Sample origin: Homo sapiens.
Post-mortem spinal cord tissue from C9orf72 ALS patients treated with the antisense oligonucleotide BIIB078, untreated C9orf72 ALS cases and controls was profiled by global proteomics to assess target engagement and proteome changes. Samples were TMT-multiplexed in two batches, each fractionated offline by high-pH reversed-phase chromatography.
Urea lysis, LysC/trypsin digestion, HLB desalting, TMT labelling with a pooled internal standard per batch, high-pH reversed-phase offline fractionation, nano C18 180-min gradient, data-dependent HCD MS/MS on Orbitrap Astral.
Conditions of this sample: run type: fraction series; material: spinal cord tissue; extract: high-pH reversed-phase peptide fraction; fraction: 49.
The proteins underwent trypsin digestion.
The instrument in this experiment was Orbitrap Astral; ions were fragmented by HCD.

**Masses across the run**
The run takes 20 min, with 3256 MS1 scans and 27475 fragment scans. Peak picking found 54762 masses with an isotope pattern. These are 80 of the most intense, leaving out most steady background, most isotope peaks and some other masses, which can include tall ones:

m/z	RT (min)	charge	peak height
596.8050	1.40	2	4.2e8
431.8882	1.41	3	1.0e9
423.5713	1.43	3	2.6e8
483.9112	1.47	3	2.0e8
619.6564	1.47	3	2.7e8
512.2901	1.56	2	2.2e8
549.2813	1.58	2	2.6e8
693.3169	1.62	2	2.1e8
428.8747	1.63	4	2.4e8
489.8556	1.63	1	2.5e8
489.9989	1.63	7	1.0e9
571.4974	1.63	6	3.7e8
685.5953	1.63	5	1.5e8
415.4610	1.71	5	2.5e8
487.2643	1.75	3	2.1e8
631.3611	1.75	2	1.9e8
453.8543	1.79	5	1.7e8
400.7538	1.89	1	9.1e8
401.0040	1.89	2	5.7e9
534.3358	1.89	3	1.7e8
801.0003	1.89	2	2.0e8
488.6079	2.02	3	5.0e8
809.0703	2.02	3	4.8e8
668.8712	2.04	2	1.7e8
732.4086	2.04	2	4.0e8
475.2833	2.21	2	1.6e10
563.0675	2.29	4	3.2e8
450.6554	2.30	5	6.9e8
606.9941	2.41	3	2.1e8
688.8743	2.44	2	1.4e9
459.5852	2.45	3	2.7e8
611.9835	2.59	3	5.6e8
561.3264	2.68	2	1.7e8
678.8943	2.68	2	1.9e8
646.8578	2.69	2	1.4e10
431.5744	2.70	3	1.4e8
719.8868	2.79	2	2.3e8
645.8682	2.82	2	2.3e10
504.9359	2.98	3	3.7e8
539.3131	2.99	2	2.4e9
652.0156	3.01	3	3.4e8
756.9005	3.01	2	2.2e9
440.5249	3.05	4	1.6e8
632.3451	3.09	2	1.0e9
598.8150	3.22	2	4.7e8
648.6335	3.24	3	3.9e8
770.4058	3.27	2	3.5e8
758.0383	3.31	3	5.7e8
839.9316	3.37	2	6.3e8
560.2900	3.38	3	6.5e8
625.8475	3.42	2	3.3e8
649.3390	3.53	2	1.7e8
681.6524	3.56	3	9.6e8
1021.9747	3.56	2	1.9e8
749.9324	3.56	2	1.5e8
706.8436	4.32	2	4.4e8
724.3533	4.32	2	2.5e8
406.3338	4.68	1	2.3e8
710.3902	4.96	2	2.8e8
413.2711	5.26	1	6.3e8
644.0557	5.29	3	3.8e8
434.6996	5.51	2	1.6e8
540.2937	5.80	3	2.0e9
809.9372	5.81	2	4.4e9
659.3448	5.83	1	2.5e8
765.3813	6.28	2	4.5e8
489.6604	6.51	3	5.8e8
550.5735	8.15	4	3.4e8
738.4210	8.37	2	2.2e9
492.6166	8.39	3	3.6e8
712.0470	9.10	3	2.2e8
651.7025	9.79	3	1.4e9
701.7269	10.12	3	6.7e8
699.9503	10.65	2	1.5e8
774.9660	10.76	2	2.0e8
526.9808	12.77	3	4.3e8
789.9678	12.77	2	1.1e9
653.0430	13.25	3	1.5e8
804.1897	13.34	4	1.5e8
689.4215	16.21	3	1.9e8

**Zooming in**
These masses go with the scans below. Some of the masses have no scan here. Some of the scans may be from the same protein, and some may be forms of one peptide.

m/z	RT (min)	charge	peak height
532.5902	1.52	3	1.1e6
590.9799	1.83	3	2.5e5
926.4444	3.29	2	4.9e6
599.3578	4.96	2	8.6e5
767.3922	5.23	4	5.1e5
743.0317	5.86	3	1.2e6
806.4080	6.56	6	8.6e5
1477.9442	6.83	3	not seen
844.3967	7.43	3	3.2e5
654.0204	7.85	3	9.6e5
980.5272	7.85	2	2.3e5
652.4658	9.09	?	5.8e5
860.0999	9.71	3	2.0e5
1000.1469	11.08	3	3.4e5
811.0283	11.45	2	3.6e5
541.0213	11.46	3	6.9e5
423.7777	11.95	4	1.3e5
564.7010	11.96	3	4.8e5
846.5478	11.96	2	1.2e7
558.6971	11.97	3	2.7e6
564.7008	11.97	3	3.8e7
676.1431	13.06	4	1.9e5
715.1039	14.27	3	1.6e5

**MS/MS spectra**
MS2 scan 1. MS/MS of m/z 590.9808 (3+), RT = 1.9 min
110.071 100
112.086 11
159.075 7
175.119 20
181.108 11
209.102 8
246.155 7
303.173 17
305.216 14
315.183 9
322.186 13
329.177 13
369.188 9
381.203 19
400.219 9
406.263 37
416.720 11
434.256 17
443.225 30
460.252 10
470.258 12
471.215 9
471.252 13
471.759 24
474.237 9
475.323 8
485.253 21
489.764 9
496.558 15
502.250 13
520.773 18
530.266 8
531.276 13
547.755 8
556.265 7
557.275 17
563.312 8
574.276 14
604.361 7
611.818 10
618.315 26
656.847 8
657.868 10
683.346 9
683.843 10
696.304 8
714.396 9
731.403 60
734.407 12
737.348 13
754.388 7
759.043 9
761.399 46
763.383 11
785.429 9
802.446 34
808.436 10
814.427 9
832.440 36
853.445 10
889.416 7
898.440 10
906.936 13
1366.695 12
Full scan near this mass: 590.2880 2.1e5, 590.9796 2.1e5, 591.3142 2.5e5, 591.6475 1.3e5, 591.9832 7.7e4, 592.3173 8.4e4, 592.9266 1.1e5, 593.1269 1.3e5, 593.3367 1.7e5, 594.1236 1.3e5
Assignment: [+304.2071]-TPEEAHALSAPTSR [confident]
From: Multidrug and toxin extrusion protein 2 (SLC47A2, Q86VL8)
Annotated peaks: y1 175.12; y4 460.25; y6 618.32; y7 731.40; y8 802.45; y9^2 470.26; y13^2 683.35; b1 406.26; b4 761.40; b5 832.44; b6^2 485.25; b7^2 520.77; y4-NH3 443.23; y8-NH3 785.43; b5-H2O 814.43; b9-H2O^2 611.82; a2 475.32; a3 604.36; int. SA 159.08; int. AH-CO 181.11; int. AH 209.10; int. HAL 322.19; immonium H 110.07; immonium R-NH3 112.09; tag ion 305.22; y13^2+i 683.84

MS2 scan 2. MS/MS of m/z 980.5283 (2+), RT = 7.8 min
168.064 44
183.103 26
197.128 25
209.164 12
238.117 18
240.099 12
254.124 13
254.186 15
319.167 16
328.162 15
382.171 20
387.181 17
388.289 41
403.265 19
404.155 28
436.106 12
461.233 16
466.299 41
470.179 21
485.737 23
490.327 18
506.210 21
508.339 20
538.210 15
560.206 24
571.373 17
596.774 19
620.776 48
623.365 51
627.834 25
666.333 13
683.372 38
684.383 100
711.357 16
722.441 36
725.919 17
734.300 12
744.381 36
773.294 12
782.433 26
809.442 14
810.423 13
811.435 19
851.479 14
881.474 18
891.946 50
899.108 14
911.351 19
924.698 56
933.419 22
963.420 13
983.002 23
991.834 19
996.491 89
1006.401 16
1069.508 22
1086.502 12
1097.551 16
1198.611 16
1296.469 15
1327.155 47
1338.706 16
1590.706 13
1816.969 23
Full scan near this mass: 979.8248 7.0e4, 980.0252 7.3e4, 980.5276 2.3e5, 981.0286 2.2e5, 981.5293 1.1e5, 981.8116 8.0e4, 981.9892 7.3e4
Assignment: [+304.2071]-ENYVADIEVDGK[+304.2071] [confident]
From: Transforming protein RhoA (RHOA, P61586) (or a close relative)
Annotated peaks: y2 508.34; y3 623.37; y4 722.44; y5 851.48; b3 711.36; b4 810.42; b5 881.47; b6 996.49; y2-H2O 490.33; a3 683.37; a4 782.43

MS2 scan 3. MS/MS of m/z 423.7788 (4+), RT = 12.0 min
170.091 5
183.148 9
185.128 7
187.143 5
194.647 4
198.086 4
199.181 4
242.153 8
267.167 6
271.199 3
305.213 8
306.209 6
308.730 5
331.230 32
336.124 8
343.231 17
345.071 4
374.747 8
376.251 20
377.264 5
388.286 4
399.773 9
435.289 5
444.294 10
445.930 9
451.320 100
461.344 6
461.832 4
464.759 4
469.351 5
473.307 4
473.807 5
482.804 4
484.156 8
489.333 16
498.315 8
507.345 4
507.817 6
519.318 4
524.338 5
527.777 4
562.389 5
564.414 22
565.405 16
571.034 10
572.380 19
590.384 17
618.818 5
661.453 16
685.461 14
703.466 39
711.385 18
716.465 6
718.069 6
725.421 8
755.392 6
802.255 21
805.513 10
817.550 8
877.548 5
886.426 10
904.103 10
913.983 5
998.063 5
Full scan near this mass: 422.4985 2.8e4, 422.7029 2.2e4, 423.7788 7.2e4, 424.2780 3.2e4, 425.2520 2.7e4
Assignment: [+304.2071]-ALTLIAGSPLK[+304.2071] [confident]
From: Cullin-associated NEDD8-dissociated protein 1 (CAND1, Q86VP6)
Annotated peaks: y1 451.32; y2 564.41; y3 661.45; y3^2 331.23; y4^2 374.75; y5 805.51; b1 376.25; b2 489.33; b3 590.38; b4 703.47; b3-H2O 572.38; b4-H2O 685.46; a2 461.34; a3 562.39; int. IA 185.13; tag ion 305.21

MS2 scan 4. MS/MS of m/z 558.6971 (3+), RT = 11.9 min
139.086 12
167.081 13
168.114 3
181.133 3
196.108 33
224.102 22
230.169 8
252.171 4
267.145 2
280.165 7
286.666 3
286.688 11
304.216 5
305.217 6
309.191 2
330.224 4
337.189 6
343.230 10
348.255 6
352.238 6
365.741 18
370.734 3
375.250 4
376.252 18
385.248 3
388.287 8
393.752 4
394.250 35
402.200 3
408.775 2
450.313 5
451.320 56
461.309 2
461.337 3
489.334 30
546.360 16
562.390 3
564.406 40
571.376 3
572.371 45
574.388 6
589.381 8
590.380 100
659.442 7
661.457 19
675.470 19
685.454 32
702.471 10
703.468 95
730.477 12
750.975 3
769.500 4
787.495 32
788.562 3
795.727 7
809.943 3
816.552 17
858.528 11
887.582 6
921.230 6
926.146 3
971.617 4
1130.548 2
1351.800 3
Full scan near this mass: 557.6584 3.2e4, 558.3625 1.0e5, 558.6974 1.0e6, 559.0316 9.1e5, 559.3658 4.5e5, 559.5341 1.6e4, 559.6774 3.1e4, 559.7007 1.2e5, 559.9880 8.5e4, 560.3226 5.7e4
Relative to scan 3, this peptide measures about 18.02 Da lighter. The peaks in common include scan 3's b1, b2, b3, b4, y1, y2 and y3. Moved by the same mass, divided by the ion's charge: that scan's y4^2 to 365.74, y5 to 787.50.
Assignment: [+304.2071]-ALTLIAGS[-18.0106]PLK[+304.2071] [fairly confident]
From: Cullin-associated NEDD8-dissociated protein 1 (CAND1, Q86VP6)
Annotated peaks: y1 451.32; y2 564.41; y3 661.46; y4 730.48; y4^2 365.74; y5 787.50; y5^2 394.25; y6 858.53; y7 971.62; b1 376.25; b2 489.33; b3 590.38; b4 703.47; b5 816.55; b6 887.58; y5-H2O 769.50; y5-H2O^2 385.25; b3-H2O 572.37; b4-H2O 685.45; a1 348.26; a2 461.34; a3 562.39; a4 675.47; int. S[-18.0106]P-CO 139.09; int. S[-18.0106]P 167.08; int. GS[-18.0106]P 224.10; int. S[-18.0106]PL 280.17; int. GS[-18.0106]PL 337.19

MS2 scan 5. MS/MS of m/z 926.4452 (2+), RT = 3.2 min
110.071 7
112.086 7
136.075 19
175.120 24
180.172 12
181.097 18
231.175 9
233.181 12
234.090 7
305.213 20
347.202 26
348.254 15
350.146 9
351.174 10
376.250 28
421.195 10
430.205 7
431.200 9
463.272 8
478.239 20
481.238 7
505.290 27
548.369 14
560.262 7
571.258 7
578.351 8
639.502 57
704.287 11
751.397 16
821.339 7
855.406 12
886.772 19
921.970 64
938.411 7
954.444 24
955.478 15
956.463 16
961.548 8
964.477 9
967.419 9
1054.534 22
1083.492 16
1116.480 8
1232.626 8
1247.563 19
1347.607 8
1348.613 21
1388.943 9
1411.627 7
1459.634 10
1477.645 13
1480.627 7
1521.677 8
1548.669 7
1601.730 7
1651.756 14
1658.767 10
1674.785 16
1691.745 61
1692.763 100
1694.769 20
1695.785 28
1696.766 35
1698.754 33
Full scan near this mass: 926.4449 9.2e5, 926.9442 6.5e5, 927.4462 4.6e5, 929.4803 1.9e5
Assignment: [+304.2071]-AETYEGVYQC[+57.0215]TAR [confident]
From: Neuronal cell adhesion molecule (NRCAM, Q92823)
Annotated peaks: y1 175.12; y3 347.20; y8 954.44; y9 1083.49; y11 1347.61; b1 376.25; b2 505.29; b6 955.48; b7 1054.53; y12-NH3 1459.63; b4-H2O 751.40; a1 348.25; a3 578.35; immonium R-NH3 112.09; immonium Y 136.08; tag ion 305.21

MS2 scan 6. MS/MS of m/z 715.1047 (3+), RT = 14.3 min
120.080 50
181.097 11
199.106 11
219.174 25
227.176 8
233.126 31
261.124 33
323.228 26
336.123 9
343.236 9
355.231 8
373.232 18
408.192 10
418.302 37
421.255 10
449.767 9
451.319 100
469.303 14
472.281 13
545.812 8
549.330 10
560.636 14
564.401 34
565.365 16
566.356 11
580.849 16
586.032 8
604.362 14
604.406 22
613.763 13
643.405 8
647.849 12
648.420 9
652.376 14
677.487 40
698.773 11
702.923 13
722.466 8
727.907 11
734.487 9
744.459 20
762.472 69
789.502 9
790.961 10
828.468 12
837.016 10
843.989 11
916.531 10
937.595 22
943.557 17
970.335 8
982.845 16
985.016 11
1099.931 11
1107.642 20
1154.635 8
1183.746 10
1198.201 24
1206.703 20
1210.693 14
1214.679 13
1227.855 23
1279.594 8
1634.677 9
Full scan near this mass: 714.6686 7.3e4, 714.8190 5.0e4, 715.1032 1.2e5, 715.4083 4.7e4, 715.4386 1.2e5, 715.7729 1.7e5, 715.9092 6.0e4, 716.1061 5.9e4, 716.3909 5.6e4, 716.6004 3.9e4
Assignment: [+304.2071]-IVSGTPTFVPYLIK[+304.2071] [confident]
From: Neuronal cell adhesion molecule (NRCAM, Q92823)
Annotated peaks: y1 451.32; y2 564.40; y3 677.49; y5 937.60; y5^2 469.30; y7 1183.75; b1 418.30; b3 604.41; b5 762.47; b8 1107.64; b9 1206.70; b4-H2O 643.41; b5-H2O 744.46; int. TP-H2O 181.10; int. TP 199.11; int. LI 227.18; int. PY-CO 233.13; int. PY 261.12; immonium F 120.08

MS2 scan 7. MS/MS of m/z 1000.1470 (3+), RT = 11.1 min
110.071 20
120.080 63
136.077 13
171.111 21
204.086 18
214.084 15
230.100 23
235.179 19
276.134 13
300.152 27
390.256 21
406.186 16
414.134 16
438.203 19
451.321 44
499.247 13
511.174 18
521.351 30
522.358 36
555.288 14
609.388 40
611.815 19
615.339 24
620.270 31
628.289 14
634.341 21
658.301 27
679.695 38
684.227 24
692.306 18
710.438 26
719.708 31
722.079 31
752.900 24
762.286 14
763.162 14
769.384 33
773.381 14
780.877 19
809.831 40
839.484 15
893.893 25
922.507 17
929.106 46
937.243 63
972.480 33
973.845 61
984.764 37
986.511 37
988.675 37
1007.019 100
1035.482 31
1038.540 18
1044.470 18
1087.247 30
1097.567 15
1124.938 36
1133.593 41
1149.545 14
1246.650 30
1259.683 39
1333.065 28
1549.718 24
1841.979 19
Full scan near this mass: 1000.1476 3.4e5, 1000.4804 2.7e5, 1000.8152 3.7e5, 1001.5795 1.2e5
Assignment: AVEFQEAQAYADDNSLLFM[+15.9949]ETSAK[+304.2071] [fairly confident]
From: Ras-related protein Rab-5C (RAB5C, P51148)
Annotated peaks: y1 451.32; y2 522.36; y3 609.39; y4 710.44; y5 839.48; y6 986.51; y7 1133.59; y8 1246.65; b2 171.11; b3 300.15; immonium F 120.08; immonium Y 136.08

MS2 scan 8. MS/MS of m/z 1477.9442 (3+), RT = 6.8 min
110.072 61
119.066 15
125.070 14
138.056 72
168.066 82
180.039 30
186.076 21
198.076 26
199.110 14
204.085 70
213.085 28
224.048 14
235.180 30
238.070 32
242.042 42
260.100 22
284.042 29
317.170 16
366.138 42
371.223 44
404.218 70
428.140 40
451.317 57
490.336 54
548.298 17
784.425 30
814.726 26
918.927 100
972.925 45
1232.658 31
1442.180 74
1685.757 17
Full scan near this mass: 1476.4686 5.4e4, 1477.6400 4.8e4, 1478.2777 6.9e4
Assignment: unknown

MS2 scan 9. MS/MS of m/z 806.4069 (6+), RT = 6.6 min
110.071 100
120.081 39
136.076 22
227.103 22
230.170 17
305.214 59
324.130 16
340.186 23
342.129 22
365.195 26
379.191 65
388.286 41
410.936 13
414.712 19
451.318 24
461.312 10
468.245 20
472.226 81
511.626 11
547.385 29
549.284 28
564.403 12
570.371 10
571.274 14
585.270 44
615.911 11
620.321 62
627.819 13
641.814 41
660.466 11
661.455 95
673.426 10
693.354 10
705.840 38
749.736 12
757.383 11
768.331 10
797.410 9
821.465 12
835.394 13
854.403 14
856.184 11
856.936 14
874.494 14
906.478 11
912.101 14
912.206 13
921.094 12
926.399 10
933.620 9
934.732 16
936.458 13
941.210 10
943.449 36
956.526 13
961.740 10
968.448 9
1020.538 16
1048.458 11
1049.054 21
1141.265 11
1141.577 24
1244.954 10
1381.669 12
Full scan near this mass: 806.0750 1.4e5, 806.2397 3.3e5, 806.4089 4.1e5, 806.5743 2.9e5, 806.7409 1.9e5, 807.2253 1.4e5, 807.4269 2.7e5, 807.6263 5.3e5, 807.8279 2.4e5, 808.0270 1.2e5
Assignment: [+304.2071]-EDAHADPEIQPMK[+304.2071]EDDGTFGEYSDAEDHK[+304.2071]PLK[+304.2071] picked at isotope +2 [confident]
From: Neuronal cell adhesion molecule (NRCAM, Q92823)
Annotated peaks: y1 451.32; y2 564.40; y3 661.46; y4^2 547.39; y5^2 615.91; y6^2 673.43; y10^2 874.49; y12^2 1020.54; y13^2 1049.05; y22^3 1141.27; b2 549.28; b3 620.32; b4 757.38; b4^2 379.19; b5^2 414.71; b6 943.45; b6^2 472.23; b8^2 585.27; b9^2 641.81; b10^2 705.84; int. PE 227.10; int. DAH 324.13; int. PEI 340.19; int. DPE 342.13; int. PEIQ 468.25; int. HK[+304.2071] 570.37; immonium H 110.07; immonium F 120.08; immonium Y 136.08; tag ion 305.21

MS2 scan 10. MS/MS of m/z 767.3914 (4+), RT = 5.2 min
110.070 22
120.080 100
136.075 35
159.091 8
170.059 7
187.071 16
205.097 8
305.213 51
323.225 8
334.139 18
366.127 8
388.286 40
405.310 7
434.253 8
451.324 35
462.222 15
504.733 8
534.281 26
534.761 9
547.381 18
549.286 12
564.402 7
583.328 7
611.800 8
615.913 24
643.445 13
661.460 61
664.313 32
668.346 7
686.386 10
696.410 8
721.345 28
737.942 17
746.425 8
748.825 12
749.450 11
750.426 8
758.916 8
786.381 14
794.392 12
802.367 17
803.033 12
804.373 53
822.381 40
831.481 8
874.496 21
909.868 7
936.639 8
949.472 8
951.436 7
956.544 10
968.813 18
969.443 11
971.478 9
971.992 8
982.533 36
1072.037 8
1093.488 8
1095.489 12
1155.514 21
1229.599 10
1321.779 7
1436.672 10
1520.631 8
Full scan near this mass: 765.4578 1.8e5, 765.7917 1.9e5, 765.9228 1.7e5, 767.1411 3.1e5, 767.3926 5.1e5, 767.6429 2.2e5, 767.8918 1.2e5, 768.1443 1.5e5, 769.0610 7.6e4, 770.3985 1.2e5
Assignment: [+304.2071]-EDDGTFGEYSDAEDHK[+304.2071]PLK[+304.2071] picked at isotope +1 [confident]
From: Neuronal cell adhesion molecule (NRCAM, Q92823)
Annotated peaks: y1 451.32; y2 564.40; y3 661.46; y4^2 547.38; y5^2 615.91; y7^2 737.94; y10^2 874.50; y10^3 583.33; b1 434.25; b2 549.29; b3 664.31; b4 721.35; b5 822.38; b6 969.44; b8 1155.51; b11 1520.63; b16^3 802.37; y3-H2O 643.45; b5-H2O 804.37; b6-H2O 951.44; int. GE 187.07; int. FG 205.10; int. FGE 334.14; int. YSD 366.13; immonium H 110.07; immonium F 120.08; immonium Y 136.08; tag ion 305.21

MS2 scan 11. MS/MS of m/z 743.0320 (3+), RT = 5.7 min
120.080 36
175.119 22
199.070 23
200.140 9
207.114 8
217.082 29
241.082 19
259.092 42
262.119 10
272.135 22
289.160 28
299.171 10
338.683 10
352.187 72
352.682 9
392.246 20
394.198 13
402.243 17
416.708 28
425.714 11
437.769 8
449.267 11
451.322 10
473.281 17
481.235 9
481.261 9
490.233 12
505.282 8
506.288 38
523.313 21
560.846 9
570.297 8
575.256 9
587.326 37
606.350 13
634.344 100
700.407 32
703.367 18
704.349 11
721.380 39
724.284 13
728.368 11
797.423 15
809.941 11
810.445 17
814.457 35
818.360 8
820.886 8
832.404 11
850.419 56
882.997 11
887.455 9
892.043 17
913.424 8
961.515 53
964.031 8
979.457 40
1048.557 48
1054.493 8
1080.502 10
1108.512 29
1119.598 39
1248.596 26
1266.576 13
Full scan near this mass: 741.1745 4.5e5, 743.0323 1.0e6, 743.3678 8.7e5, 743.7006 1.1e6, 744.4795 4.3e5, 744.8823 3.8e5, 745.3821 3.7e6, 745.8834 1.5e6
Assignment: [+304.2071]-SGGQSEEEASFNLNAINR [confident]
From: Fructose-bisphosphate aldolase C (ALDOC, P09972)
Annotated peaks: y1 175.12; y2 289.16; y3 402.24; y4 473.28; y5 587.33; y6 700.41; y7 814.46; y8 961.52; y8^2 481.26; y9 1048.56; y10 1119.60; b1 392.25; b2 449.27; b3 506.29; b4 634.34; b5 721.38; b6 850.42; b7 979.46; b8 1108.51; b10 1266.58; y2-NH3 272.14; y5-NH3 570.30; y7-NH3 797.42; b5-H2O 703.37; b5-NH3 704.35; b6-H2O 832.40; a4 606.35; int. SE-H2O 199.07; int. SE 217.08; int. EE-H2O 241.08; int. EE 259.09; int. FN 262.12; int. LNA 299.17; immonium F 120.08

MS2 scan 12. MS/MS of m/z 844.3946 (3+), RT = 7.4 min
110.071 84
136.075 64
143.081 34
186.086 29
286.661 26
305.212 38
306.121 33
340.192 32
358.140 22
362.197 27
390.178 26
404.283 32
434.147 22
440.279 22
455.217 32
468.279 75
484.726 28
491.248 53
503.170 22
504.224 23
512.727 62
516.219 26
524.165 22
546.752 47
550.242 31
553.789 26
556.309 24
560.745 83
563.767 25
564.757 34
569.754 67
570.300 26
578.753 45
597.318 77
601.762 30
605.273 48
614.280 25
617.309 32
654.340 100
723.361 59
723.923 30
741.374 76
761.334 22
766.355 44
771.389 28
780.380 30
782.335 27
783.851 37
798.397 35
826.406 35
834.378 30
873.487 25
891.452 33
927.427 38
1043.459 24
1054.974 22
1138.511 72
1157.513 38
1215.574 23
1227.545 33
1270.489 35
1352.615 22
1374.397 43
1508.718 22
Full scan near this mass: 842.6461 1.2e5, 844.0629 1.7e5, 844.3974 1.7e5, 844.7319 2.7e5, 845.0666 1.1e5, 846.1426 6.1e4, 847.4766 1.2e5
Assignment: not identified

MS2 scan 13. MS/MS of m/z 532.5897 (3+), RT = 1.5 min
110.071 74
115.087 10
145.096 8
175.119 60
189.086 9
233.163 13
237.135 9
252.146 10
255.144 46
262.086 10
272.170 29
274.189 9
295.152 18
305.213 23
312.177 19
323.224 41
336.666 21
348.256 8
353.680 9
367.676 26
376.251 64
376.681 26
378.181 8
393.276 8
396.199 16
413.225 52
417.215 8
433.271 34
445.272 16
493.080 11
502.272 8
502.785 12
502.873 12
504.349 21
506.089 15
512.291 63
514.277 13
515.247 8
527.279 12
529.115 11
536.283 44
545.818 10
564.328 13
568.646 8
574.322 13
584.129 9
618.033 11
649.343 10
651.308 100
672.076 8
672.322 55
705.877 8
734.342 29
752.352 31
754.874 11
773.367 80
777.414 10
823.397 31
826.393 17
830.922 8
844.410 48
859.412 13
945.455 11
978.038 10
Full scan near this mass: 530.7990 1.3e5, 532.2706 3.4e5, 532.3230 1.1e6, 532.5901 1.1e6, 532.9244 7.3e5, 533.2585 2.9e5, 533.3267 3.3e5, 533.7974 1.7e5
Assignment: [+304.2071]-AC[+57.0215]DTATC[+57.0215]VTHR [confident]
From: Calcitonin gene-related peptide 1 (CALCA, P06881)
Annotated peaks: y1 175.12; y2 312.18; y3 413.23; y4 512.29; y5 672.32; y5^2 336.67; y6 773.37; y7 844.41; y8 945.46; b1 376.25; b2 536.28; b3 651.31; b4 752.35; b5 823.40; y2-NH3 295.15; y3-NH3 396.20; y6-H2O^2 378.18; y7-H2O 826.39; b4-H2O 734.34; a1 348.26; int. TC[+57.0215] 262.09; immonium H 110.07; tag ion 305.21

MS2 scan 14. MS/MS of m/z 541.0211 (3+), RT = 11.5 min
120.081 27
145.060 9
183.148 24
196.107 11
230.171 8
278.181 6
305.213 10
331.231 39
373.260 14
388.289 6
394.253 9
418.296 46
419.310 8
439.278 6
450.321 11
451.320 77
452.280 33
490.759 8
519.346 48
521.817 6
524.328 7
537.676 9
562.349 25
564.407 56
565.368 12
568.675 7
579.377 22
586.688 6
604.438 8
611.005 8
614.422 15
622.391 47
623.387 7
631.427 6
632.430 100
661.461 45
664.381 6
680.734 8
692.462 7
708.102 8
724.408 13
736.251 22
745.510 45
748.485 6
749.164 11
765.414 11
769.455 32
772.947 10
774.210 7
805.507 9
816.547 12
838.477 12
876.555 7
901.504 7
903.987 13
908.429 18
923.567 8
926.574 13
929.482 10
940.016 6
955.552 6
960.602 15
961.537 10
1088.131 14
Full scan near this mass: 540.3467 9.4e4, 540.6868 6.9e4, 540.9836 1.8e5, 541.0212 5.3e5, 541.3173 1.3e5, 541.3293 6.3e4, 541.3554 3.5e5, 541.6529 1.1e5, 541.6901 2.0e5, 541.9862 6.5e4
Compared with scan 3, this peptide measures about 71.04 Da lighter. The peaks in common include that scan's y1, y2, y3, y3^2 and y5. Shifted by that mass: that scan's b2 to 418.30 (b1 here), b3 to 519.35 (b2 here), b4 to 632.43 (b3 here).
Assignment: [+304.2071]-LTLIAGSPLK[+304.2071] [confident]
From: Cullin-associated NEDD8-dissociated protein 1 (CAND1, Q86VP6)
Annotated peaks: y1 451.32; y2 564.41; y3 661.46; y3^2 331.23; y4 748.49; y5 805.51; y6 876.56; b1 418.30; b2 519.35; b3 632.43; b4 745.51; b5 816.55; b7 960.60; y5-H2O^2 394.25; b3-H2O 614.42; a3 604.44; int. GS 145.06; tag ion 305.21

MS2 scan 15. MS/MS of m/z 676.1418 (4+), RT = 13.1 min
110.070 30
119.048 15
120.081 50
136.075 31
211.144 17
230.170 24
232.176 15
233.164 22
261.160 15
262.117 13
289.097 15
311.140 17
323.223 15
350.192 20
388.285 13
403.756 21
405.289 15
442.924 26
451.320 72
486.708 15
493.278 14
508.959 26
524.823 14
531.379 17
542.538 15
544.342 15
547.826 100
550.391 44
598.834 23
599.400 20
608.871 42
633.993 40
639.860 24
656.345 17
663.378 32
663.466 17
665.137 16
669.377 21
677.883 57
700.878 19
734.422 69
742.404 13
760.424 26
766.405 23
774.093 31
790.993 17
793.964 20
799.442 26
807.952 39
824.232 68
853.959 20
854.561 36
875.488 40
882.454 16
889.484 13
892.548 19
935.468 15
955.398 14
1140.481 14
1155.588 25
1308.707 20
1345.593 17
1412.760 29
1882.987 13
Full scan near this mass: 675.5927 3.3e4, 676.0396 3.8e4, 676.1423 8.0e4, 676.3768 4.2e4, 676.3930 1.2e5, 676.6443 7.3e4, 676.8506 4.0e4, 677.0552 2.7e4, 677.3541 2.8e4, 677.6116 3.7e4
Assignment: [+304.2071]-NENK[+304.2071]PYLFYFNIVK[+304.2071] [confident]
From: Choline transporter-like protein 2 (SLC44A2, Q8IWA5)
Annotated peaks: y1 451.32; y2 550.39; y3 663.47; b4^2 547.83; b6^2 677.88; b7^2 734.42; b8^2 807.95; b9^2 889.48; b6-NH3^2 669.38; b8-NH3^2 799.44; immonium F 120.08; immonium Y 136.08

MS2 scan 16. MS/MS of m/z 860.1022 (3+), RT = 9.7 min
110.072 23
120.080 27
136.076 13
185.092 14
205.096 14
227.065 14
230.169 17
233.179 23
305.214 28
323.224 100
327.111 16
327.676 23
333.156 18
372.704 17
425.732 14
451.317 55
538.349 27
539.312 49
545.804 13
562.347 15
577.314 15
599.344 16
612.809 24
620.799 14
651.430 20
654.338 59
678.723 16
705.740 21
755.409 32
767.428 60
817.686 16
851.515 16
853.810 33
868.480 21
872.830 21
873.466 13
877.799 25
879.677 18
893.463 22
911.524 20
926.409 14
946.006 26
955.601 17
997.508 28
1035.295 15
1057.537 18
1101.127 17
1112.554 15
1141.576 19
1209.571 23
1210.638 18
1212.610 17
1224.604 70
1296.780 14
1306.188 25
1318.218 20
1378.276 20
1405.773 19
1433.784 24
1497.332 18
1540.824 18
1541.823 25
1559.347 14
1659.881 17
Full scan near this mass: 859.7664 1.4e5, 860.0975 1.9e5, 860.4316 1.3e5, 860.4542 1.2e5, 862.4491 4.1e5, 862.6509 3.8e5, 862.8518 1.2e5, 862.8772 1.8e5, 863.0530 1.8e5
Assignment: no reliable match

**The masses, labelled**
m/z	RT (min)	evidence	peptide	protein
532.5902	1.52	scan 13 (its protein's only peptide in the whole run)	[+304.2071]-AC[+57.0215]DTATC[+57.0215]VTHR	CALCA (rests on one peptide)
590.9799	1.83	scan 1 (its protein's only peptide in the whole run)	[+304.2071]-TPEEAHALSAPTSR	SLC47A2 (rests on one peptide)
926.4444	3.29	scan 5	[+304.2071]-AETYEGVYQC[+57.0215]TAR	NRCAM
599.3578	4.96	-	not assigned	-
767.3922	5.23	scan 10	[+304.2071]-EDDGTFGEYSDAEDHK[+304.2071]PLK[+304.2071] picked at isotope +1	NRCAM
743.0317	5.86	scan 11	[+304.2071]-SGGQSEEEASFNLNAINR	ALDOC
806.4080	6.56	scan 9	[+304.2071]-EDAHADPEIQPMK[+304.2071]EDDGTFGEYSDAEDHK[+304.2071]PLK[+304.2071] picked at isotope +2	NRCAM
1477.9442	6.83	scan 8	not assigned	-
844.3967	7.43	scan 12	not assigned	-
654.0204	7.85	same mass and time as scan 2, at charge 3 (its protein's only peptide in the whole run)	[+304.2071]-ENYVADIEVDGK[+304.2071]	RHOA (or a close relative) (rests on one peptide)
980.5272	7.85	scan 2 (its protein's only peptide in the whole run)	[+304.2071]-ENYVADIEVDGK[+304.2071]	RHOA (or a close relative) (rests on one peptide)
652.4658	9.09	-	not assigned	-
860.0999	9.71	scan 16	not assigned	-
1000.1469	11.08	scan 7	AVEFQEAQAYADDNSLLFM[+15.9949]ETSAK[+304.2071]	RAB5C
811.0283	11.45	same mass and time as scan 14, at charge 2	[+304.2071]-LTLIAGSPLK[+304.2071]	CAND1
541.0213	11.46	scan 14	[+304.2071]-LTLIAGSPLK[+304.2071]	CAND1
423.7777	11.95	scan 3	[+304.2071]-ALTLIAGSPLK[+304.2071]	CAND1
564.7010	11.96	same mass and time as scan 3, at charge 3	[+304.2071]-ALTLIAGSPLK[+304.2071]	CAND1
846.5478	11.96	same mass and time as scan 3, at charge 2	[+304.2071]-ALTLIAGSPLK[+304.2071]	CAND1
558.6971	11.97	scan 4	[+304.2071]-ALTLIAGS[-18.0106]PLK[+304.2071]	CAND1
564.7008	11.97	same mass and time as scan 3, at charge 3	[+304.2071]-ALTLIAGSPLK[+304.2071]	CAND1
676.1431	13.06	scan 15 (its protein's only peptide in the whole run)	[+304.2071]-NENK[+304.2071]PYLFYFNIVK[+304.2071]	SLC44A2 (rests on one peptide)
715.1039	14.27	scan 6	[+304.2071]-IVSGTPTFVPYLIK[+304.2071]	NRCAM

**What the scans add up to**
- Scans 3, 4 and 14: 2 peptides of Cullin-associated NEDD8-dissociated protein 1 (CAND1, Q86VP6). These scans cover residues 631-641 of its 1230 residues.
- Scans 5, 6, 9 and 10: 4 peptides of Neuronal cell adhesion molecule (NRCAM, Q92823). These scans cover residues 114-126, 807-820 and 1204-1235 of its 1304 residues.